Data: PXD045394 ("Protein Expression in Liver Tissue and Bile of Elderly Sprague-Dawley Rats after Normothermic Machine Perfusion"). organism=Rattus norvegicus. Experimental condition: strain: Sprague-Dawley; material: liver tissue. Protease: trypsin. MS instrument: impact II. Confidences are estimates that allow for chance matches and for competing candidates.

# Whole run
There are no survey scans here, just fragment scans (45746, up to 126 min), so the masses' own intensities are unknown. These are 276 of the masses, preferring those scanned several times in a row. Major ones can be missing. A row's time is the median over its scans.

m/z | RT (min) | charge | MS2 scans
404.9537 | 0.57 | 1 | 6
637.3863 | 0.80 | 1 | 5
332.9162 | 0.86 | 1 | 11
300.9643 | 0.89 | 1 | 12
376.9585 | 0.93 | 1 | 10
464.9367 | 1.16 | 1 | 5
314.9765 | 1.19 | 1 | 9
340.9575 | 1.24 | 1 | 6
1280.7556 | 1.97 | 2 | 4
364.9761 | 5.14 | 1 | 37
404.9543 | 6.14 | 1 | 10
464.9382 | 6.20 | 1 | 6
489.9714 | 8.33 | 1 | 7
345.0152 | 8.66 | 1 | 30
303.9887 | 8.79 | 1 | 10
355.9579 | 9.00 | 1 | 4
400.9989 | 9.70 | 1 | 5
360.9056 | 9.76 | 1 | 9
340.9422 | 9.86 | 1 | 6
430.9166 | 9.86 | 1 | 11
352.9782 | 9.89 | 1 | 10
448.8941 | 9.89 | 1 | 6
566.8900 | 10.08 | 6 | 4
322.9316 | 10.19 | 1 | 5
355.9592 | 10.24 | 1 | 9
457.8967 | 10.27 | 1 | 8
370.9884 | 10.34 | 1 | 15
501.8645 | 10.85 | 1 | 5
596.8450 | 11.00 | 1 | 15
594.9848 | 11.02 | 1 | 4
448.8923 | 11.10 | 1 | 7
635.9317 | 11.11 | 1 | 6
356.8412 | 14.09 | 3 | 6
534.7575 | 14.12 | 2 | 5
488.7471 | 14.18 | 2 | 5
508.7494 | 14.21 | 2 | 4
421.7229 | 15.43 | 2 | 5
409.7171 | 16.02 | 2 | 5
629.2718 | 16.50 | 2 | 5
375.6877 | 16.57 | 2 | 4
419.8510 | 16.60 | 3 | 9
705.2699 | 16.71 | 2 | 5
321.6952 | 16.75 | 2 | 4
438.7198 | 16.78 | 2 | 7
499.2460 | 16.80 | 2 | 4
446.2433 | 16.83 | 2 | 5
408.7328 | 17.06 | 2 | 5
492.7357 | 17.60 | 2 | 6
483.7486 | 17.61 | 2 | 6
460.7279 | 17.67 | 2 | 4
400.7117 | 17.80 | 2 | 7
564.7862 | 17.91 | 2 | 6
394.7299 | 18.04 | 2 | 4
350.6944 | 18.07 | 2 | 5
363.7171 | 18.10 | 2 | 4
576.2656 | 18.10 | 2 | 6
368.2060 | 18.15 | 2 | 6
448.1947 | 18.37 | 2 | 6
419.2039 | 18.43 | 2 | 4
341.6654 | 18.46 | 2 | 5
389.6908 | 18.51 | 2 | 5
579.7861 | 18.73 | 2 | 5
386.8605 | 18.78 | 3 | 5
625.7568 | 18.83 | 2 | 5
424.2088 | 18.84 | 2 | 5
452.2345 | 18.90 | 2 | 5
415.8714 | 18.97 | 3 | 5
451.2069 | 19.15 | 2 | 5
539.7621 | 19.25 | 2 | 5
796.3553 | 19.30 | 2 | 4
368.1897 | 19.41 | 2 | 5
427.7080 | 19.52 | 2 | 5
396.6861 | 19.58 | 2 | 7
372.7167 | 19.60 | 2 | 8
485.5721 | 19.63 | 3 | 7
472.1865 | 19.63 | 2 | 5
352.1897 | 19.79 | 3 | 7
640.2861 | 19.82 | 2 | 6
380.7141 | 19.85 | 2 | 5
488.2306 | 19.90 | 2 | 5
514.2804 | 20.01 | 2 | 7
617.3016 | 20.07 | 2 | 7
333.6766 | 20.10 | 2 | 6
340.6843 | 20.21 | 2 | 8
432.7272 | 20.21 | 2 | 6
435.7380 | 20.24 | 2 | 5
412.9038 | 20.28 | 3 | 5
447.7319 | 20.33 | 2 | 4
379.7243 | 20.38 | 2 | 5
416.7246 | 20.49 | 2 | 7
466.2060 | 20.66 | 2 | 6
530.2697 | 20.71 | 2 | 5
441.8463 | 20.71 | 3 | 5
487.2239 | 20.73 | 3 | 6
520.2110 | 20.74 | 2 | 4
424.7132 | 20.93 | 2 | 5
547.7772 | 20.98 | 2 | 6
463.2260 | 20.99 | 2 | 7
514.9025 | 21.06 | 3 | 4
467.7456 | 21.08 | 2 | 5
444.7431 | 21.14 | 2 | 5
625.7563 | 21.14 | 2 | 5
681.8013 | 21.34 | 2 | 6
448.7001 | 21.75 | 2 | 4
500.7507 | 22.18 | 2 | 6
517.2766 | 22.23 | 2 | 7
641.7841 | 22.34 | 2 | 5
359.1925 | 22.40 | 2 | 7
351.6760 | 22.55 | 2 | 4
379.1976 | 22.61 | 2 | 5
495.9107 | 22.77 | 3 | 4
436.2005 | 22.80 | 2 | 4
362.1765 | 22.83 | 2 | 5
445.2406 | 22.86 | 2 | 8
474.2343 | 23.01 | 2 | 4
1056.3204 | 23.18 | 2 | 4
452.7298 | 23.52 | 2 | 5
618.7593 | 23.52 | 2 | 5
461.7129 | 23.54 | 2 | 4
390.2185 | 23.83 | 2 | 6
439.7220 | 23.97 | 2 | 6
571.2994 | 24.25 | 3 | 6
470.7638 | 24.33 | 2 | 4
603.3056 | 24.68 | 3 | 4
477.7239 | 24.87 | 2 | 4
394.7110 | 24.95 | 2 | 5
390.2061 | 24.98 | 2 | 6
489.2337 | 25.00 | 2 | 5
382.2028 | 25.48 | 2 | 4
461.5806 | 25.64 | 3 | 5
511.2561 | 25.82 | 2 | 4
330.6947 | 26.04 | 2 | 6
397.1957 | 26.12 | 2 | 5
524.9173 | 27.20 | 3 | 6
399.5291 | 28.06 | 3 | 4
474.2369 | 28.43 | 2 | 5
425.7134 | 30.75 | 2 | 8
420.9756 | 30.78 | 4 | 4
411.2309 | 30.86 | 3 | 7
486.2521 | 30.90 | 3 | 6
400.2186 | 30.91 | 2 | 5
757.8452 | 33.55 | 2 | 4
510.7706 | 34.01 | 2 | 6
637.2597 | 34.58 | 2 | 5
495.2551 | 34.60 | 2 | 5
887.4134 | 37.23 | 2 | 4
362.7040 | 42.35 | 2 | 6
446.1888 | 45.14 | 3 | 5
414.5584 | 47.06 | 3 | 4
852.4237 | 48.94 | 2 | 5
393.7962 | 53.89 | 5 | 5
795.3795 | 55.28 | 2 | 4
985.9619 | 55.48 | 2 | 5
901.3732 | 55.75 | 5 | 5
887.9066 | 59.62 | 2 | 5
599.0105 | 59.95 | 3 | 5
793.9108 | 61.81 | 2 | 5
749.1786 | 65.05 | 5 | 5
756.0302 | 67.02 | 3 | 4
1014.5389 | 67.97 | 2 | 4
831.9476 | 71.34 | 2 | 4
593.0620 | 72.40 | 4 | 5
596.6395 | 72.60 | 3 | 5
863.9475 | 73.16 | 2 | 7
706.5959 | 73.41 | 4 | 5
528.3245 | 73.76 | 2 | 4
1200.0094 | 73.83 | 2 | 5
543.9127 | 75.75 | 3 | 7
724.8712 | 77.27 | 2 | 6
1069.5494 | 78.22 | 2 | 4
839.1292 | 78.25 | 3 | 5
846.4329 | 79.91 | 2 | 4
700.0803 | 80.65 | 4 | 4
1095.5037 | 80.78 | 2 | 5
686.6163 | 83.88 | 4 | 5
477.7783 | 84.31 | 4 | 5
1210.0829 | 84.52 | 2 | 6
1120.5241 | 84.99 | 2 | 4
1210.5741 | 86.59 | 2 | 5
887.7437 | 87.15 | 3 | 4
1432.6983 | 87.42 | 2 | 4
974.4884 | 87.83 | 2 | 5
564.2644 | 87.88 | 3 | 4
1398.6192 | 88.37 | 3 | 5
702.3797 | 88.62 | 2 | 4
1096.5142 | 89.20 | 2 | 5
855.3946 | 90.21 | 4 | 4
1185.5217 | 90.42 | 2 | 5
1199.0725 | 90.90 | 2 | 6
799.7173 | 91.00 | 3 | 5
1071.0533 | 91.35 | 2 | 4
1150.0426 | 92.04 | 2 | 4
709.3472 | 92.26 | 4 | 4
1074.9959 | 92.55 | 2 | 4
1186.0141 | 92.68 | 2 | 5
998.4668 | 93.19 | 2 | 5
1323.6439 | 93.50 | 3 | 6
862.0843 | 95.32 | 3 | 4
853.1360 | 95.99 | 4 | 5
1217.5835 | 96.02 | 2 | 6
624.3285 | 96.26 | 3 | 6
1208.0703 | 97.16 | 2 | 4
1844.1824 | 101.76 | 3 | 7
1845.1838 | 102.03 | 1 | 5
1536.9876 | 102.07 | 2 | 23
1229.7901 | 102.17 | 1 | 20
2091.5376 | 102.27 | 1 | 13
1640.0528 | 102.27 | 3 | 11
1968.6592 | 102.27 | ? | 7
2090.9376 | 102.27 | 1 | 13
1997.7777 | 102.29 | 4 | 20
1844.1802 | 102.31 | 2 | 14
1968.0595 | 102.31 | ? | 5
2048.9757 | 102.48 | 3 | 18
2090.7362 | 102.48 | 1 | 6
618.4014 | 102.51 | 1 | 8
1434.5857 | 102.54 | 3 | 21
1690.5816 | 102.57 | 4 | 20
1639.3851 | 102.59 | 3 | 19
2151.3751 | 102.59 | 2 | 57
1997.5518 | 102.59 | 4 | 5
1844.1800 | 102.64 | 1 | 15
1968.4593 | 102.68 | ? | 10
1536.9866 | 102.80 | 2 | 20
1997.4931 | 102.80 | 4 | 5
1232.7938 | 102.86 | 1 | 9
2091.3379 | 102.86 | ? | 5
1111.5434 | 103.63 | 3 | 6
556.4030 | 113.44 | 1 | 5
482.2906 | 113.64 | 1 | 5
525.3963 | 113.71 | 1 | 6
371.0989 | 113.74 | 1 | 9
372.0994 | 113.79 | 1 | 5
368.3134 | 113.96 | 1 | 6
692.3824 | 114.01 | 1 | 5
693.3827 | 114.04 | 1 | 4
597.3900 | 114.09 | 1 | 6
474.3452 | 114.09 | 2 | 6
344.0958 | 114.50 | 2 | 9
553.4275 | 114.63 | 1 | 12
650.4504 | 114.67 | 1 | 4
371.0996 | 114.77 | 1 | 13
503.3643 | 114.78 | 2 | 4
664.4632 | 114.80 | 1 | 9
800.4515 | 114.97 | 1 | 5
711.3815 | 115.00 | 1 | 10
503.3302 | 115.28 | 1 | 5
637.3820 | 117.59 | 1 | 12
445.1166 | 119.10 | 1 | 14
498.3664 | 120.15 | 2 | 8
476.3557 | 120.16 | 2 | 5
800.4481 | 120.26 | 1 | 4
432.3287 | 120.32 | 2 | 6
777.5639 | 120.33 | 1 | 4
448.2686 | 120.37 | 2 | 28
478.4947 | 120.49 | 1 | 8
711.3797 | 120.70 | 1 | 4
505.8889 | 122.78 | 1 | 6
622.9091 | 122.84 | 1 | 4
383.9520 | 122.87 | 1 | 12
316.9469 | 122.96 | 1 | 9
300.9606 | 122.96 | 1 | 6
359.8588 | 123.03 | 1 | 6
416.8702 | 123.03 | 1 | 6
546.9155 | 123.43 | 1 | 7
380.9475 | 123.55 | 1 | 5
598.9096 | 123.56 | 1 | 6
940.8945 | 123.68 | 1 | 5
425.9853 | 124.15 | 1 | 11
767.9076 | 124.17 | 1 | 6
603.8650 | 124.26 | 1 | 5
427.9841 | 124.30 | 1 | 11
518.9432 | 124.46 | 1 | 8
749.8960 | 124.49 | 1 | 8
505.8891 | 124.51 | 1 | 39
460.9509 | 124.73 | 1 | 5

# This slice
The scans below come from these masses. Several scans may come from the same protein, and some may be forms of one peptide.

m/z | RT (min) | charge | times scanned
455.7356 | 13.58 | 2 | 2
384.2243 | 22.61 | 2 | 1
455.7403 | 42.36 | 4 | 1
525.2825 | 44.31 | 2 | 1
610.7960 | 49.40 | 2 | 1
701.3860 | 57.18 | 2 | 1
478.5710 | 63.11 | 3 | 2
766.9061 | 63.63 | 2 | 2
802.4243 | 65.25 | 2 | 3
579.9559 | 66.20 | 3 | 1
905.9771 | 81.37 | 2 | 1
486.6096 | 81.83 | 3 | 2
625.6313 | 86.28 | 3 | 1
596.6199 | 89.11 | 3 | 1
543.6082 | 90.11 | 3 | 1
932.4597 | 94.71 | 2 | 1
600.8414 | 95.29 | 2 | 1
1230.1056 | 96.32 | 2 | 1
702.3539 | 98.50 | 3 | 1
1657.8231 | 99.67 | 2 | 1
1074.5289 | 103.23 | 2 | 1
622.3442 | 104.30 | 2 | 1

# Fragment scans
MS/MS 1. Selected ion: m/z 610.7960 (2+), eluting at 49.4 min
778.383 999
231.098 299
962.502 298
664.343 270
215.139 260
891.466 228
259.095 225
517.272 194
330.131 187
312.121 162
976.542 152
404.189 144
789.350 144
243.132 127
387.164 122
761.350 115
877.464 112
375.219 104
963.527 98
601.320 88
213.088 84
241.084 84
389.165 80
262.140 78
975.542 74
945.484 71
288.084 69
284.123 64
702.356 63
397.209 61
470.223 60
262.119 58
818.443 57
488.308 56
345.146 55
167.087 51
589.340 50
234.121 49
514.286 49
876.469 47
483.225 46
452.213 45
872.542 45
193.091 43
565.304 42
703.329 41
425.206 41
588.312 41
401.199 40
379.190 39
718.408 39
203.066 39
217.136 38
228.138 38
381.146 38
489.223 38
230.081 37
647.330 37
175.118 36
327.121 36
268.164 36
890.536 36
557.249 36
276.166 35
What it could be: {"EEAINFINDR": "99%"}
From: Aldehyde dehydrogenase family 3 member A2 (Aldh3a2, P30839)
Labelled peaks: 175.118 [y1], 231.098 [a2], 241.084 [b2-H2O], 259.095 [b2], 262.119 [internal NF], 312.121 [b3-H2O], 330.131 [b3], 387.164 [y3-NH3], 404.189 [y3], 425.206 [b4-H2O], 517.272 [y4], 557.249 [b5], 664.343 [y5], 761.350 [y6-NH3], 778.383 [y6], 891.466 [y7], 945.484 [y8-NH3], 962.502 [y8]

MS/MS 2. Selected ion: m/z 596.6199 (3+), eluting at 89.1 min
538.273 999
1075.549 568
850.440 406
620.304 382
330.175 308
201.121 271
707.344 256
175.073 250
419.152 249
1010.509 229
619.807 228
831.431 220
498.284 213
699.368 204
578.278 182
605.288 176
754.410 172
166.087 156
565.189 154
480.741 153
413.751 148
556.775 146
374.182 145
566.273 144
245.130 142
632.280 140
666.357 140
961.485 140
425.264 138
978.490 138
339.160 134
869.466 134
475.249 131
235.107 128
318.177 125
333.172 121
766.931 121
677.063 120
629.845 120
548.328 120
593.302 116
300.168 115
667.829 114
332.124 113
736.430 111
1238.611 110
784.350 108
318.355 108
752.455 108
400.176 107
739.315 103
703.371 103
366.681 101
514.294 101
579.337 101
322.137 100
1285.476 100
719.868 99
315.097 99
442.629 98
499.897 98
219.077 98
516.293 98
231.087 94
What it could be: {"DSFSLYPQFMFHLR": "99%"}
From: Protein transport protein SEC23 (Sec23b, A0A8I5ZKS5)
Labelled peaks: 175.073 [a2], 322.137 [a3], 332.124 [b3-H2O], 419.152 [b4-H2O], 425.264 [y3], 538.273 [y8²⁺], 619.807 [y9²⁺], 667.829 [y10-NH3²⁺], 703.371 [y5], 719.868 [y11²⁺], 850.440 [y6], 961.485 [y7-NH3], 978.490 [y7], 1075.549 [y8], 1238.611 [y9]

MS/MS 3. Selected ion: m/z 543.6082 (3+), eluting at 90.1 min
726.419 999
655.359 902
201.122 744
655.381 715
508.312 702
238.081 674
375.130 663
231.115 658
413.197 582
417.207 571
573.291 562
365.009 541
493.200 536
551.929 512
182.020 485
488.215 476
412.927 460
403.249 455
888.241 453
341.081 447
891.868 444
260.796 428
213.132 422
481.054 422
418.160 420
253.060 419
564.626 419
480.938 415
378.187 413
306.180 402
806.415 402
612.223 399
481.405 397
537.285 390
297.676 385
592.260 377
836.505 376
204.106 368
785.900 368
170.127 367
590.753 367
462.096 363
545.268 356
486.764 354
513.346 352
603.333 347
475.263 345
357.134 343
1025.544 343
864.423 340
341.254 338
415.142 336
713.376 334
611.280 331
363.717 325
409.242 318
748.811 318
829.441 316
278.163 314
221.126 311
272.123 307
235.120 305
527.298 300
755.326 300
What it could be: {"NEMIIGGGMAFTFLK": "85%"}
From: Phosphoglycerate kinase 1 (Pgk1, P16617)
Labelled peaks: 363.717 [y6²⁺], 375.130 [b3], 488.215 [b4], 508.312 [y4], 655.381 [y5], 726.419 [y6], 755.326 [b8-NH3]

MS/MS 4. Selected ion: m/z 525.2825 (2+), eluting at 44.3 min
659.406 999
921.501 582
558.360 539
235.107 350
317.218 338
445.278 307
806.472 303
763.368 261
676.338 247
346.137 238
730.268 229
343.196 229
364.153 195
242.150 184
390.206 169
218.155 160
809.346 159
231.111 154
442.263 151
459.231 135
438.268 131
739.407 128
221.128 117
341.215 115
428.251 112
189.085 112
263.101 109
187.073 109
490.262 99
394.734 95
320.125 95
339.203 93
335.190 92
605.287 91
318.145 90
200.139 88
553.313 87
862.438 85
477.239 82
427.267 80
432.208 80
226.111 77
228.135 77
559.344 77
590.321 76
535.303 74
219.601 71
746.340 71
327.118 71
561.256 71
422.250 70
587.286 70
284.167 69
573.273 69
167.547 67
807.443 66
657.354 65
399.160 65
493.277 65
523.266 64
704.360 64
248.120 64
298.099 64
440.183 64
What it could be: {"GADFTIQVAK": "99%"}
From: Sorbitol dehydrogenase (Sord, P27867)
Labelled peaks: 200.139 [y2-H2O], 317.218 [y3], 341.215 [internal IQV], 343.196 [internal TIQ], 394.734 [y7-H2O²⁺], 427.267 [y4-H2O], 428.251 [y4-NH3], 442.263 [internal TIQV], 445.278 [y4], 490.262 [internal FTIQ], 558.360 [y5], 587.286 [b6-H2O], 605.287 [b6], 659.406 [y6], 806.472 [y7], 921.501 [y8]

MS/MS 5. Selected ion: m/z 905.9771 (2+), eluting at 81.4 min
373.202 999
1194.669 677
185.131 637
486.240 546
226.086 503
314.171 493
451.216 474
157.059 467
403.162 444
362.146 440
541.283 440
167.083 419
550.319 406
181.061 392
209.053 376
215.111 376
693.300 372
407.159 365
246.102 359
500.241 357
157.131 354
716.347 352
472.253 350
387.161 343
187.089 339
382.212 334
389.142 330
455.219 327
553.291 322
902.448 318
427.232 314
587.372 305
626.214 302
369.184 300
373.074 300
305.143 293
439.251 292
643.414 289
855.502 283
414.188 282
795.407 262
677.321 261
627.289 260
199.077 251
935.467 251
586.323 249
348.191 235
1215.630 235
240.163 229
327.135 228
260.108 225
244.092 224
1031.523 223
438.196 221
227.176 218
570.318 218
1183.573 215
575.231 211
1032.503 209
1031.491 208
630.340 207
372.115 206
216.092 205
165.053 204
What it could be: {"ENYPIPELGPNDVLLK": "60%"}
From: Sorbitol dehydrogenase (Sord, P27867), if the peptide is right
Labelled peaks: 226.086 [b2-H2O], 244.092 [b2], 389.142 [b3-H2O], 407.159 [b3], 587.372 [y5], 855.502 [y8], 1194.669 [y11]

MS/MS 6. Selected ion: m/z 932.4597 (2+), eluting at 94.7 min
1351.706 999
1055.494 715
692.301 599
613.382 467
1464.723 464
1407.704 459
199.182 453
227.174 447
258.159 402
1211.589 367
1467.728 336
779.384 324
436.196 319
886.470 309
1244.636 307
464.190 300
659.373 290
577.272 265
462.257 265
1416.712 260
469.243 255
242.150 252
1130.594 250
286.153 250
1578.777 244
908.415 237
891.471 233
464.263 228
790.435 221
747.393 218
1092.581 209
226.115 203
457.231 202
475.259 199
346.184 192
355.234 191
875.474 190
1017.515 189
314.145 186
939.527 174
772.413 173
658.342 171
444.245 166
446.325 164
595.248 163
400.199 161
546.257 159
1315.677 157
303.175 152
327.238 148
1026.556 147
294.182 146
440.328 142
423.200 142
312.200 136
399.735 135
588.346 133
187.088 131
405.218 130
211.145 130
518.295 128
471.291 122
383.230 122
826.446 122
What it could be: {"VWNGPVGVFEWEAFAR": "99%"}
From: Phosphoglycerate kinase 1 (Pgk1, P16617)
Labelled peaks: 258.159 [a2], 286.153 [b2], 400.199 [b3], 464.263 [y4], 779.384 [y6], 908.415 [y7], 1055.494 [y8], 1211.589 [y10], 1407.704 [y12], 1464.723 [y13], 1578.777 [y14]

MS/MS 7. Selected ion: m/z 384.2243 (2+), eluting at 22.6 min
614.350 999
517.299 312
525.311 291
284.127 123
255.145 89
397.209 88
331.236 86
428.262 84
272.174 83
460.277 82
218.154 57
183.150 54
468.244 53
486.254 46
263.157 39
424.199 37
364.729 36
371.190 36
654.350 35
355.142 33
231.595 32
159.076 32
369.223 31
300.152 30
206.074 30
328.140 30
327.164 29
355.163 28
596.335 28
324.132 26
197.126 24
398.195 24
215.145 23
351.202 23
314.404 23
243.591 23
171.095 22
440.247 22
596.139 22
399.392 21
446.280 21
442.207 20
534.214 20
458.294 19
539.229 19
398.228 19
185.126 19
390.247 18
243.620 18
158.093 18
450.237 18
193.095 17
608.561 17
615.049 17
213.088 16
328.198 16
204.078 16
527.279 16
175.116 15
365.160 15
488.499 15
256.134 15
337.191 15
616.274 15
What it could be: {"IEPGVPR": "99%"}
From: Sorbitol dehydrogenase (Sord, P27867)
Labelled peaks: 158.093 [y1-NH3], 175.116 [y1], 255.145 [y2-NH3], 263.157 [y5²⁺], 272.174 [y2], 351.202 [internal PGVP], 397.209 [b4], 428.262 [y4], 525.311 [y5], 654.350 [y6]

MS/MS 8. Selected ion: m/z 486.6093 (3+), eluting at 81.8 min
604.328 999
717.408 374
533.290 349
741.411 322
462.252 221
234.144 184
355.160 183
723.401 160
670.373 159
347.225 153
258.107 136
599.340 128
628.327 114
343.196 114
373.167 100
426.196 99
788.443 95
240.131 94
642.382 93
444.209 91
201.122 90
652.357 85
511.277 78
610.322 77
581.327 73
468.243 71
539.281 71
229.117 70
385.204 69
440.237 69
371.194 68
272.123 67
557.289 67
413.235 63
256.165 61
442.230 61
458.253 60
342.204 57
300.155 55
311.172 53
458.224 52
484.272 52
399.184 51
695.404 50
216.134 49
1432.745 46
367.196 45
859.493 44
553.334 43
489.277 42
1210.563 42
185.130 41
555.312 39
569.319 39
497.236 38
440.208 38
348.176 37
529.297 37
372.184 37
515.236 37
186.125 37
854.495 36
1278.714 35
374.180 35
What it could be: {"EKDILAAIAADLSK": "99%"}
From: Aldehyde dehydrogenase family 3 member A2 (Aldh3a2, P30839)
Labelled peaks: 201.122 [internal LS], 216.134 [y2-H2O], 229.117 [internal DI], 234.144 [y2], 240.131 [b2-H2O], 256.165 [internal LAA], 258.107 [internal AAD], 300.155 [internal ADL], 347.225 [y3], 355.160 [b3-H2O], 373.167 [b3], 413.235 [internal DILA], 462.252 [y4], 468.243 [b4-H2O], 533.290 [y5], 581.327 [b5-H2O], 599.340 [b5], 604.328 [y6], 642.382 [a6], 652.357 [b6-H2O], 670.373 [b6], 717.408 [y7], 723.401 [b7-H2O], 741.411 [b7], 788.443 [y8], 854.495 [b8], 859.493 [y9]

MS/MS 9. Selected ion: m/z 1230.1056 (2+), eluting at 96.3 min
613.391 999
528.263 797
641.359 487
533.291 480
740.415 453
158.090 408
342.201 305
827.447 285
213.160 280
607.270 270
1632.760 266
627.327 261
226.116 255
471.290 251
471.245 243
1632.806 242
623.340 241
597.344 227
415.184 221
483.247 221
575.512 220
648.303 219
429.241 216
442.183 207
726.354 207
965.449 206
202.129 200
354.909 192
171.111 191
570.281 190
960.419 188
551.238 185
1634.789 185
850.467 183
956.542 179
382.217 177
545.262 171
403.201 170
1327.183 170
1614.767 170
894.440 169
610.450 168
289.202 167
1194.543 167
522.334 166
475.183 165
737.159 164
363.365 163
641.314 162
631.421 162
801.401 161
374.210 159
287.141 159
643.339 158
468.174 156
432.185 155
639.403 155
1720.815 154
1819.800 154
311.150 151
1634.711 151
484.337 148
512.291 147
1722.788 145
What it could be: {"LVEEGIVSPNDLDLVMSDGLGMR": "90%"}
From: Lambda-crystallin homolog (Cryl1, Q811X6)
Labelled peaks: 158.090 [y1-NH3], 213.160 [b2], 342.201 [b3], 415.184 [internal VEEG], 471.245 [b4], 528.263 [b5], 533.291 [y5], 623.340 [b6-H2O], 641.359 [b6], 648.303 [y6], 740.415 [b7], 827.447 [b8], 965.449 [y9], 1614.767 [y15-H2O], 1632.760 [y15]

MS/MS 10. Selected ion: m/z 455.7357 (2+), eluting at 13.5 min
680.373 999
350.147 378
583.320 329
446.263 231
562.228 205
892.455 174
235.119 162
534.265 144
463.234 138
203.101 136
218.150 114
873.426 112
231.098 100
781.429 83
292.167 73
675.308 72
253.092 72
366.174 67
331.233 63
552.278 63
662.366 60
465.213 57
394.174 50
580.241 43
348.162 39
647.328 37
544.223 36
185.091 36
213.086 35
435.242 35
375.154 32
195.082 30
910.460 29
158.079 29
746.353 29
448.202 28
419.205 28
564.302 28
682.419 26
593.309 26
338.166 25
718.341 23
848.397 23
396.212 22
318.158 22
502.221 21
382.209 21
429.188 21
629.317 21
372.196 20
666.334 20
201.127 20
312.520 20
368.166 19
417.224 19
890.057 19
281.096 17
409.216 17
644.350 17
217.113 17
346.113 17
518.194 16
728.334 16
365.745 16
What it could be: {"ETPHDIAK": "99%"}
From: Sorbitol dehydrogenase (Sord, P27867)
Labelled peaks: 201.127 [y2-NH3], 203.101 [a2], 213.086 [b2-H2O], 218.150 [y2], 231.098 [b2], 235.119 [internal PH], 253.092 [internal HD], 292.167 [y5²⁺], 331.233 [y3], 350.147 [internal PHD], 382.209 [y7-H2O²⁺], 446.263 [y4], 463.234 [internal PHDI], 465.213 [b4], 562.228 [b5-H2O], 580.241 [b5], 583.320 [y5], 662.366 [y6-H2O], 675.308 [b6-H2O], 680.373 [y6], 746.353 [b7-H2O], 781.429 [y7], 910.460 [parent]

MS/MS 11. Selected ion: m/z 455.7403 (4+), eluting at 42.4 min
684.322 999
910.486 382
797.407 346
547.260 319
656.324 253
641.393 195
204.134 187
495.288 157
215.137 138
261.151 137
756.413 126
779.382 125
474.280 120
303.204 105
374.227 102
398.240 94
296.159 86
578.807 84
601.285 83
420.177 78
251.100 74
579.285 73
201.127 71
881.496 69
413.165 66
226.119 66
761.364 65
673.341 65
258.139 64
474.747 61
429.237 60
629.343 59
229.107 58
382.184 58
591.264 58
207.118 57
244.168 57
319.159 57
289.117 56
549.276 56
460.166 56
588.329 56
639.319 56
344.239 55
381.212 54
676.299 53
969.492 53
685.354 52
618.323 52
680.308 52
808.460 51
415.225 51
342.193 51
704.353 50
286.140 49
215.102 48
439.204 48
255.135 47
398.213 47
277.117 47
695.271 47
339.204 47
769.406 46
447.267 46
What it could be: {"QRFDHILYTGNTAVGK": "90%"}
From: Aldehyde dehydrogenase family 3 member A2 (Aldh3a2, P30839)
Labelled peaks: 204.134 [y2], 303.204 [y3], 547.260 [b4], 578.807 [b9-H2O²⁺], 579.285 [b9-NH3²⁺], 656.324 [a5], 673.341 [b11²⁺], 684.322 [b5], 769.406 [a6], 797.407 [b6], 910.486 [b7]

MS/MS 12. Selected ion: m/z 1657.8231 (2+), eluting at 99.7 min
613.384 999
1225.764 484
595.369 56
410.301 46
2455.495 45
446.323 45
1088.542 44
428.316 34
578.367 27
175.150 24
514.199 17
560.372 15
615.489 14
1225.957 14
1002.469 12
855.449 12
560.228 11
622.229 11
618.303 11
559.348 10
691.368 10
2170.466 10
What it could be: no confident match

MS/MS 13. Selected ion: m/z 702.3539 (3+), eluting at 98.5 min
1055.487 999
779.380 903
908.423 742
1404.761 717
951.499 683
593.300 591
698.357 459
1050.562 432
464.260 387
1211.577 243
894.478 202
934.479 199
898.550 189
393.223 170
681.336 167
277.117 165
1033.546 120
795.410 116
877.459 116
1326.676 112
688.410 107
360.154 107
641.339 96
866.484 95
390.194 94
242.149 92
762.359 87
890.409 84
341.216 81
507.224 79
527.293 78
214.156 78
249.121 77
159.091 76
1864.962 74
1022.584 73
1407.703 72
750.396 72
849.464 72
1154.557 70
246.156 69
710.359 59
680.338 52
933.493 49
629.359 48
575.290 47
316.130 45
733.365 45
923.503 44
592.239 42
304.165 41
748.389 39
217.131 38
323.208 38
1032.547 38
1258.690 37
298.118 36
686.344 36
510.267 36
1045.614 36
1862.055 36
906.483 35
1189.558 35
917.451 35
Against scan 6, this peptide measures about 241.14 Da heavier. Recurring here: scan 6's y4, y6, y7, y8, y10 and y12. Moved by the same mass: that scan's b2 to 527.293 (b4 here), b3 to 641.339 (b5 here).
What it could be: {"QIVWNGPVGVFEWEAFAR": "99%"}
From: Phosphoglycerate kinase 1 (Pgk1, P16617)
Labelled peaks: 159.091 [immonium W], 214.156 [a2], 242.149 [b2], 246.156 [y2], 249.121 [internal FE-CO], 277.117 [internal FE], 304.165 [internal GVF], 323.208 [b3-H2O], 341.216 [b3], 390.194 [y6²⁺], 393.223 [y3], 464.260 [y4], 510.267 [b4-NH3], 527.293 [b4], 575.290 [y5-H2O], 592.239 [internal FEWE], 593.300 [y5], 641.339 [b5], 681.336 [b6-NH3], 698.357 [b6], 762.359 [y6-NH3], 779.380 [y6], 795.410 [b7], 866.484 [a8], 877.459 [b8-NH3], 890.409 [y7-H2O], 894.478 [b8], 908.423 [y7], 923.503 [a9], 933.493 [b9-H2O], 934.479 [b9-NH3], 951.499 [b9], 1032.547 [b10-H2O], 1033.546 [b10-NH3], 1050.562 [b10], 1055.487 [y8], 1154.557 [y9], 1211.577 [y10], 1326.676 [b12], 1407.703 [y12]

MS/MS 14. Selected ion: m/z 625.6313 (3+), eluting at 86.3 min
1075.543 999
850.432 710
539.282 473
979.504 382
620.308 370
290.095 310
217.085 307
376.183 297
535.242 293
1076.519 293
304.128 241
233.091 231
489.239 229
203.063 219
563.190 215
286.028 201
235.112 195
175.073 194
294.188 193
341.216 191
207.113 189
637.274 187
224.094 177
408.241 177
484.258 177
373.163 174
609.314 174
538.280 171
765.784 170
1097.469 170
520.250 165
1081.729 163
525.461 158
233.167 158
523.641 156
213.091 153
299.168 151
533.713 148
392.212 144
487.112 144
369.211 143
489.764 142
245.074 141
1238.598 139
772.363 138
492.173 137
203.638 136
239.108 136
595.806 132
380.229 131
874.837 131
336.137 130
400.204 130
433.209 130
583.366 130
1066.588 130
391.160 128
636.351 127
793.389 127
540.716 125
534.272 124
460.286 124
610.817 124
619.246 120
What it could be: {"SDSFSLYPQFMFHLR": "45%"}
From: Protein transport protein SEC23 (Sec23b, A0A8I5ZKS5), if the peptide is right
Labelled peaks: 175.073 [a2], 203.063 [b2], 290.095 [b3], 538.280 [y8²⁺], 637.274 [b6], 793.389 [y12²⁺], 850.432 [y6], 1075.543 [y8], 1238.598 [y9]

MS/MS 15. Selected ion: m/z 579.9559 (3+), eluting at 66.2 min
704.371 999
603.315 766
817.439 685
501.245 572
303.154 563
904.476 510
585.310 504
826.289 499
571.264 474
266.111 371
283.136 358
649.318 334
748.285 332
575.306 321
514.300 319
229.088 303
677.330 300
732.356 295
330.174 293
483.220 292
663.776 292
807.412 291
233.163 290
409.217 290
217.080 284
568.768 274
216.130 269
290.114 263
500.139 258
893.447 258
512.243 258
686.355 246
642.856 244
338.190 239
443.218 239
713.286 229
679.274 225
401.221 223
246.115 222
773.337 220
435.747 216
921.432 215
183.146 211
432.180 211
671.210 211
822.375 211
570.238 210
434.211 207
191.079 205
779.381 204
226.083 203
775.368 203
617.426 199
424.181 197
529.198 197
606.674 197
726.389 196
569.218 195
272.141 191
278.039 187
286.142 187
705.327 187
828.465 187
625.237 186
What it could be: {"SHIYFWSLEGGNLSK": "90%"}
From: Echinoderm microtubule-associated protein-like 2 (Eml2, Q6P6T4)
Labelled peaks: 409.217 [y8²⁺], 501.245 [b4], 575.306 [y6], 686.355 [y7-H2O], 704.371 [y7], 817.439 [y8], 904.476 [y9], 921.432 [b7]

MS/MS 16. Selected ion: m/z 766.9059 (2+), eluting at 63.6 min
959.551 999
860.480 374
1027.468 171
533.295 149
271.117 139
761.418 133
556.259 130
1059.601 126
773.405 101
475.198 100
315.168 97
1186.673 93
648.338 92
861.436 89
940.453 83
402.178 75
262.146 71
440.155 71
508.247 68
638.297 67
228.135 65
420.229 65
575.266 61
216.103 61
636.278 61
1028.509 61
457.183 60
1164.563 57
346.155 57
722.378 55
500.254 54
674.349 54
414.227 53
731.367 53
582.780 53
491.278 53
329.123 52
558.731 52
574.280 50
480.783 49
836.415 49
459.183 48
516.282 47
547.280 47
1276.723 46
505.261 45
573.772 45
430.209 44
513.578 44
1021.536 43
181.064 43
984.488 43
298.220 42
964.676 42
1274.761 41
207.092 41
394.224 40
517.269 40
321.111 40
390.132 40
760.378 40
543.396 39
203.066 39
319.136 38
What it could be: {"MGASQVVVIDLSASR": "99%"}
From: Sorbitol dehydrogenase (Sord, P27867)
Labelled peaks: 228.135 [internal QV], 262.146 [y2], 315.168 [internal SQV], 329.123 [b4-H2O], 457.183 [b5-H2O], 475.198 [b5], 516.282 [y5-NH3], 533.295 [y5], 556.259 [b6-H2O], 648.338 [y6], 761.418 [y7], 860.480 [y8], 959.551 [y9], 1186.673 [y11]

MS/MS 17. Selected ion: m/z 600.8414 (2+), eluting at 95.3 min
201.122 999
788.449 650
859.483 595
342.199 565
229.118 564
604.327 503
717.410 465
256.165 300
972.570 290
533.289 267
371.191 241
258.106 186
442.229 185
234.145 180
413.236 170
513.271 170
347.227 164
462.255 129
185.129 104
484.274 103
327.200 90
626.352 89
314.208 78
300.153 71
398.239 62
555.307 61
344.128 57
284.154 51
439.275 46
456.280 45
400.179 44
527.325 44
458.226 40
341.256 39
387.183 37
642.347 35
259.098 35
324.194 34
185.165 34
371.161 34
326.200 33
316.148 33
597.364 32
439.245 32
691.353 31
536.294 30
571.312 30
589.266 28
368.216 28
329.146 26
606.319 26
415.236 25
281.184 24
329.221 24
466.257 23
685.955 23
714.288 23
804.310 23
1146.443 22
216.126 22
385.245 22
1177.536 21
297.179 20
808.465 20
Against scan 8, the neutral mass is about 257.14 Da lighter. The peaks in common include that scan's y2, y3, y4, y5, y6, y7, y8 and y9. Shifted by that mass: that scan's b5 to 342.199 (b3 here), b6 to 413.236 (b4 here), b7 to 484.274 (b5 here), b8 to 597.364 (b6 here).
What it could be: {"DILAAIAADLSK": "99%"}
From: Aldehyde dehydrogenase family 3 member A2 (Aldh3a2, P30839)
Labelled peaks: 185.129 [internal LA], 201.122 [a2], 229.118 [b2], 234.145 [y2], 256.165 [internal LAA], 258.106 [internal AAD], 300.153 [internal ADL], 314.208 [a3], 316.148 [internal DLS], 324.194 [b3-H2O], 327.200 [internal AAIA], 329.221 [y3-H2O], 342.199 [b3], 347.227 [y3], 371.191 [internal IAAD], 385.245 [a4], 387.183 [internal ADLS], 413.236 [b4], 456.280 [a5], 462.255 [y4], 484.274 [b5], 533.289 [y5], 597.364 [b6], 604.327 [y6], 717.410 [y7], 788.449 [y8], 859.483 [y9], 972.570 [y10]

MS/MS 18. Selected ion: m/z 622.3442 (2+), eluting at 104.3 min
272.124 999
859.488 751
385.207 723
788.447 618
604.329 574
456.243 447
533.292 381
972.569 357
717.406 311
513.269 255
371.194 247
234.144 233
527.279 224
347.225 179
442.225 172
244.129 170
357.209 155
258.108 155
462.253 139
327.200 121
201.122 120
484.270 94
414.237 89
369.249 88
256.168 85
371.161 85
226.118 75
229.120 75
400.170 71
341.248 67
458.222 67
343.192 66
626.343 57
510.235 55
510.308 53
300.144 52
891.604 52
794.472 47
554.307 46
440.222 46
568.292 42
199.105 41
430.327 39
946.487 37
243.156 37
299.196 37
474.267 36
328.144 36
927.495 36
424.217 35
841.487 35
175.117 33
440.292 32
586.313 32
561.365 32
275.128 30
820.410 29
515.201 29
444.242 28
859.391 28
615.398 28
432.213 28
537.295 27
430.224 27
Compared with scan 17, this peptide measures about 43.01 Da heavier. Recurring here: scan 17's y3, y4, y5, y6, y7, y8, y9 and y10. Shifted by that mass: scan 17's b2 to 272.124, b3 to 385.207, b4 to 456.243, b5 to 527.279.
What it could be: {"[+43.0058]-DILAAIAADLSK": "90%"}
From: Aldehyde dehydrogenase family 3 member A2 (Aldh3a2, P30839)
Labelled peaks: 201.122 [internal LS], 234.144 [y2], 244.129 [a2], 258.108 [internal AAD], 272.124 [b2], 327.200 [internal AAIA], 347.225 [y3], 357.209 [a3], 369.249 [internal ILAA], 371.194 [internal IAAD], 385.207 [b3], 444.242 [y4-H2O], 456.243 [b4], 462.253 [y4], 527.279 [b5], 533.292 [y5], 586.313 [y6-H2O], 604.329 [y6], 717.406 [y7], 788.447 [y8], 859.488 [y9], 972.569 [y10]

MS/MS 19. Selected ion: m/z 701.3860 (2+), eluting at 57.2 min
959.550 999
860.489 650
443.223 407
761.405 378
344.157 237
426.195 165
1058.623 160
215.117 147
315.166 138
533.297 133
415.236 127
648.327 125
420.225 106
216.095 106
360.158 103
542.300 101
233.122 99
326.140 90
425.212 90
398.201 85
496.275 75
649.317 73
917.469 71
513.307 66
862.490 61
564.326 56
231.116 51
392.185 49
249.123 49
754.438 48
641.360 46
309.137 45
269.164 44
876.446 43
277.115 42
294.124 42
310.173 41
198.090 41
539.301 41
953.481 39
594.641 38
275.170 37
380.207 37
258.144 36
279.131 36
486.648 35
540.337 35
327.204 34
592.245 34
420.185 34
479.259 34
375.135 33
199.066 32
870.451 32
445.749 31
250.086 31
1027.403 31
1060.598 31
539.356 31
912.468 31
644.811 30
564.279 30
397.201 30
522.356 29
Compared with scan 16, the neutral mass is about 131.04 Da lighter. The peaks in common include that scan's y5, y6, y7, y8 and y9. Shifted by that mass: that scan's b5 to 344.157 (b4 here).
What it could be: {"GASQVVVIDLSASR": "99%"}
From: Sorbitol dehydrogenase (Sord, P27867)
Labelled peaks: 198.090 [b3-H2O], 216.095 [b3], 315.166 [internal SQV], 326.140 [b4-H2O], 327.204 [internal QVV], 344.157 [b4], 420.225 [y4], 425.212 [b5-H2O], 426.195 [b5-NH3], 443.223 [b5], 533.297 [y5], 542.300 [b6], 641.360 [b7], 648.327 [y6], 754.438 [b8], 761.405 [y7], 860.489 [y8], 959.550 [y9], 1058.623 [y10]

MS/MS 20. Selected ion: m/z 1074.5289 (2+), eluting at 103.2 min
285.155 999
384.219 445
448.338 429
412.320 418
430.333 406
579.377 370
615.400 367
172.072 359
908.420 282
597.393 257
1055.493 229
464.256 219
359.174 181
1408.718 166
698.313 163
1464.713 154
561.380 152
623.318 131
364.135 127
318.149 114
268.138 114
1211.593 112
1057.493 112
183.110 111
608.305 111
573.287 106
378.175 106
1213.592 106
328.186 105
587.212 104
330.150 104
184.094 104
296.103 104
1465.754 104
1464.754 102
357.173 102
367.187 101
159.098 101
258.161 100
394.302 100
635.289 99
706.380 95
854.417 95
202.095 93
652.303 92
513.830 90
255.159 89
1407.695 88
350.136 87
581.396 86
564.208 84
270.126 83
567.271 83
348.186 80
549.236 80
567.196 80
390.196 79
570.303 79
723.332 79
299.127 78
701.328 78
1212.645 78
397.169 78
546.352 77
Relative to scan 13, this peptide measures about 43.00 Da heavier. Recurring here: scan 13's y4, y7, y8, y10 and y12. Moved by the same mass: scan 13's b2 to 285.155, b3 to 384.219, b4 to 570.303.
What it could be: {"[+43.0058]-QIVWNGPVGVFEWEAFAR": "90%"}
From: Phosphoglycerate kinase 1 (Pgk1, P16617)
Labelled peaks: 172.072 [b1], 285.155 [b2], 384.219 [b3], 464.256 [y4], 570.303 [b4], 908.420 [y7], 1055.493 [y8], 1211.593 [y10], 1407.695 [y12], 1464.713 [y13]

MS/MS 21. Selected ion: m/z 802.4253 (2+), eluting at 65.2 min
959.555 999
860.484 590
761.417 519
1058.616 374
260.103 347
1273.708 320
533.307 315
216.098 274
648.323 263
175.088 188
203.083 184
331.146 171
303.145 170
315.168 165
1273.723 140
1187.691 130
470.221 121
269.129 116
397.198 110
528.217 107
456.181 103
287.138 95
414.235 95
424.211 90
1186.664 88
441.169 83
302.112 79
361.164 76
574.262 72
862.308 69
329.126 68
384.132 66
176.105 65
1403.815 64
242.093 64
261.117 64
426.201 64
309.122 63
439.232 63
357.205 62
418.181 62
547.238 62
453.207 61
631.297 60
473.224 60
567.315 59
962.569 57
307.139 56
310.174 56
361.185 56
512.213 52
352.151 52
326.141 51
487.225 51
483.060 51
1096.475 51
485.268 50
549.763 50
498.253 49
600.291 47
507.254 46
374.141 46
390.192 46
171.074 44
Compared with scan 16, the neutral mass is about 71.04 Da heavier. Shared peaks include scan 16's y5, y6, y7, y8, y9 and y11.
What it could be: {"AMGASQVVVIDLSASR": "99%"}
From: Sorbitol dehydrogenase (Sord, P27867)
Labelled peaks: 175.088 [a2], 203.083 [b2], 216.098 [internal SQ], 242.093 [b3-H2O], 260.103 [b3], 315.168 [internal SQV], 331.146 [b4], 414.235 [internal SQVV], 418.181 [b5], 528.217 [b6-H2O], 533.307 [y5], 631.297 [y6-NH3], 648.323 [y6], 761.417 [y7], 860.484 [y8], 959.555 [y9], 1058.616 [y10], 1186.664 [y11], 1273.708 [y12]

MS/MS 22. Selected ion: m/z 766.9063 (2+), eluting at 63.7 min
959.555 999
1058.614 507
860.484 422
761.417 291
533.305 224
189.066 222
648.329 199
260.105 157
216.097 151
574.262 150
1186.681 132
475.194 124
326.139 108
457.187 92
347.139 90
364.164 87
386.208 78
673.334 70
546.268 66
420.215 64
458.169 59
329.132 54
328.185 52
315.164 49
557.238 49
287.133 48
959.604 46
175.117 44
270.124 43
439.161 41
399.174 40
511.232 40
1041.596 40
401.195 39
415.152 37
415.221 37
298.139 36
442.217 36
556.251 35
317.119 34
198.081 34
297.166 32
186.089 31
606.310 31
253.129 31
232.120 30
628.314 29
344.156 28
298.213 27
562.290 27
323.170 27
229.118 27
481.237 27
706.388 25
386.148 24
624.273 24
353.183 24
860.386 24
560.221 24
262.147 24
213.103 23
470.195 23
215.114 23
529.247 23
Same precursor as scan 16 and at about the same time. The peaks in common include that scan's b5, y2, y5, y6, y7, y8, y9 and y11.
What it could be: {"MGASQVVVIDLSASR": "99%"}
From: Sorbitol dehydrogenase (Sord, P27867)
Labelled peaks: 175.117 [y1], 189.066 [b2], 216.097 [internal SQ], 229.118 [internal ID], 260.105 [b3], 262.147 [y2], 287.133 [internal ASQ], 298.213 [internal VVV], 315.164 [internal SQV], 328.185 [internal VID], 329.132 [b4-H2O], 344.156 [internal GASQ], 347.139 [b4], 420.215 [y4], 457.187 [b5-H2O], 458.169 [b5-NH3], 475.194 [b5], 533.305 [y5], 546.268 [a6], 556.251 [b6-H2O], 557.238 [b6-NH3], 574.262 [b6], 648.329 [y6], 673.334 [b7], 761.417 [y7], 860.484 [y8], 959.555 [y9], 1041.596 [y10-NH3], 1058.614 [y10], 1186.681 [y11]

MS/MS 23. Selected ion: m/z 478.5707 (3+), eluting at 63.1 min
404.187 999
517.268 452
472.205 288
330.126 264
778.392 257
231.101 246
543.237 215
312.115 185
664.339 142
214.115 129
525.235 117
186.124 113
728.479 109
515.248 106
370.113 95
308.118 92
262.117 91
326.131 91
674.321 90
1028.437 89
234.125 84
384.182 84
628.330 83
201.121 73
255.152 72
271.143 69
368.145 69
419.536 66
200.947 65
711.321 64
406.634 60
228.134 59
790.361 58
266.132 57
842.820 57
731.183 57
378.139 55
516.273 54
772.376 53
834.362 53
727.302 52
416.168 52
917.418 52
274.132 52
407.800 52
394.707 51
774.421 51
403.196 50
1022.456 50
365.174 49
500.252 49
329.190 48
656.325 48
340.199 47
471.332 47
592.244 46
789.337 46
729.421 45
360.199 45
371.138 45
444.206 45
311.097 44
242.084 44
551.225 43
Against scan 1, this peptide measures about 213.11 Da heavier. The peaks in common include scan 1's y3, y4, y5 and y6. Moved by the same mass: that scan's b2 to 472.205 (b4 here), b3 to 543.237 (b5 here).
What it could be: {"NVEEAINFINDR": "99%"}
From: Aldehyde dehydrogenase family 3 member A2 (Aldh3a2, P30839)
Labelled peaks: 186.124 [a2], 214.115 [b2], 228.134 [internal IN], 262.117 [internal NF], 312.115 [internal EEA-H2O], 326.131 [b3-NH3], 330.126 [internal EEA], 404.187 [y3], 444.206 [a4], 472.205 [b4], 500.252 [y4-NH3], 515.248 [a5], 517.268 [y4], 525.235 [b5-H2O], 543.237 [b5], 628.330 [a6], 656.325 [b6], 664.339 [y5], 778.392 [y6]

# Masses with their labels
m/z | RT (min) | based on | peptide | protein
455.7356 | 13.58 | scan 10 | ETPHDIAK | Sord
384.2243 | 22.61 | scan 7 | IEPGVPR | Sord
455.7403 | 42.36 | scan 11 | QRFDHILYTGNTAVGK | Aldh3a2
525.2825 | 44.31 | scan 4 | GADFTIQVAK | Sord
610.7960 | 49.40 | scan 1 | EEAINFINDR | Aldh3a2
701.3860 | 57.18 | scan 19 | GASQVVVIDLSASR | Sord
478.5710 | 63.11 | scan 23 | NVEEAINFINDR | Aldh3a2
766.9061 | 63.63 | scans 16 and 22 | MGASQVVVIDLSASR | Sord
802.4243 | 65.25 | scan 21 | AMGASQVVVIDLSASR | Sord
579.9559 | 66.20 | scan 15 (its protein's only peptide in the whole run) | SHIYFWSLEGGNLSK | Eml2 (rests on one peptide)
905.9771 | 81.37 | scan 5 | ENYPIPELGPNDVLLK (uncertain) | Sord, if the peptide is right
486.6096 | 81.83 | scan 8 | EKDILAAIAADLSK | Aldh3a2
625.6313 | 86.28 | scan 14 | SDSFSLYPQFMFHLR (only a guess) | Sec23b, if the peptide is right
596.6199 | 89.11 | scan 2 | DSFSLYPQFMFHLR | Sec23b
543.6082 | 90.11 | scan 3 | NEMIIGGGMAFTFLK | Pgk1
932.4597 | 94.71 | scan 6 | VWNGPVGVFEWEAFAR | Pgk1
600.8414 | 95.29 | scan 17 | DILAAIAADLSK | Aldh3a2
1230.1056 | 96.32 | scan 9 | LVEEGIVSPNDLDLVMSDGLGMR | Cryl1
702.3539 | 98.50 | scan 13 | QIVWNGPVGVFEWEAFAR | Pgk1
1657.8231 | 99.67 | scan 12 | unassigned | -
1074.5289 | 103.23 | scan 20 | [+43.0058]-QIVWNGPVGVFEWEAFAR | Pgk1
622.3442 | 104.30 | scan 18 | [+43.0058]-DILAAIAADLSK | Aldh3a2

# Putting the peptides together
- Scans 1, 8, 11, 17, 18 and 23: 5 peptides of Aldehyde dehydrogenase family 3 member A2 (Aldh3a2, P30839). These scans cover residues 38-51, 176-191 and 344-355 of its 484 residues.
- Scans 3, 6, 13 and 20: 3 peptides of Phosphoglycerate kinase 1 (Pgk1, P16617). These scans cover residues 232-246 and 333-350 of its 417 residues.
- Scans 4, 7, 10, 16, 19, 21 and 22: 6 peptides of Sorbitol dehydrogenase (Sord, P27867). These scans cover residues 94-100, 194-209 and 217-234 of its 357 residues. Scan 5 may belong here too.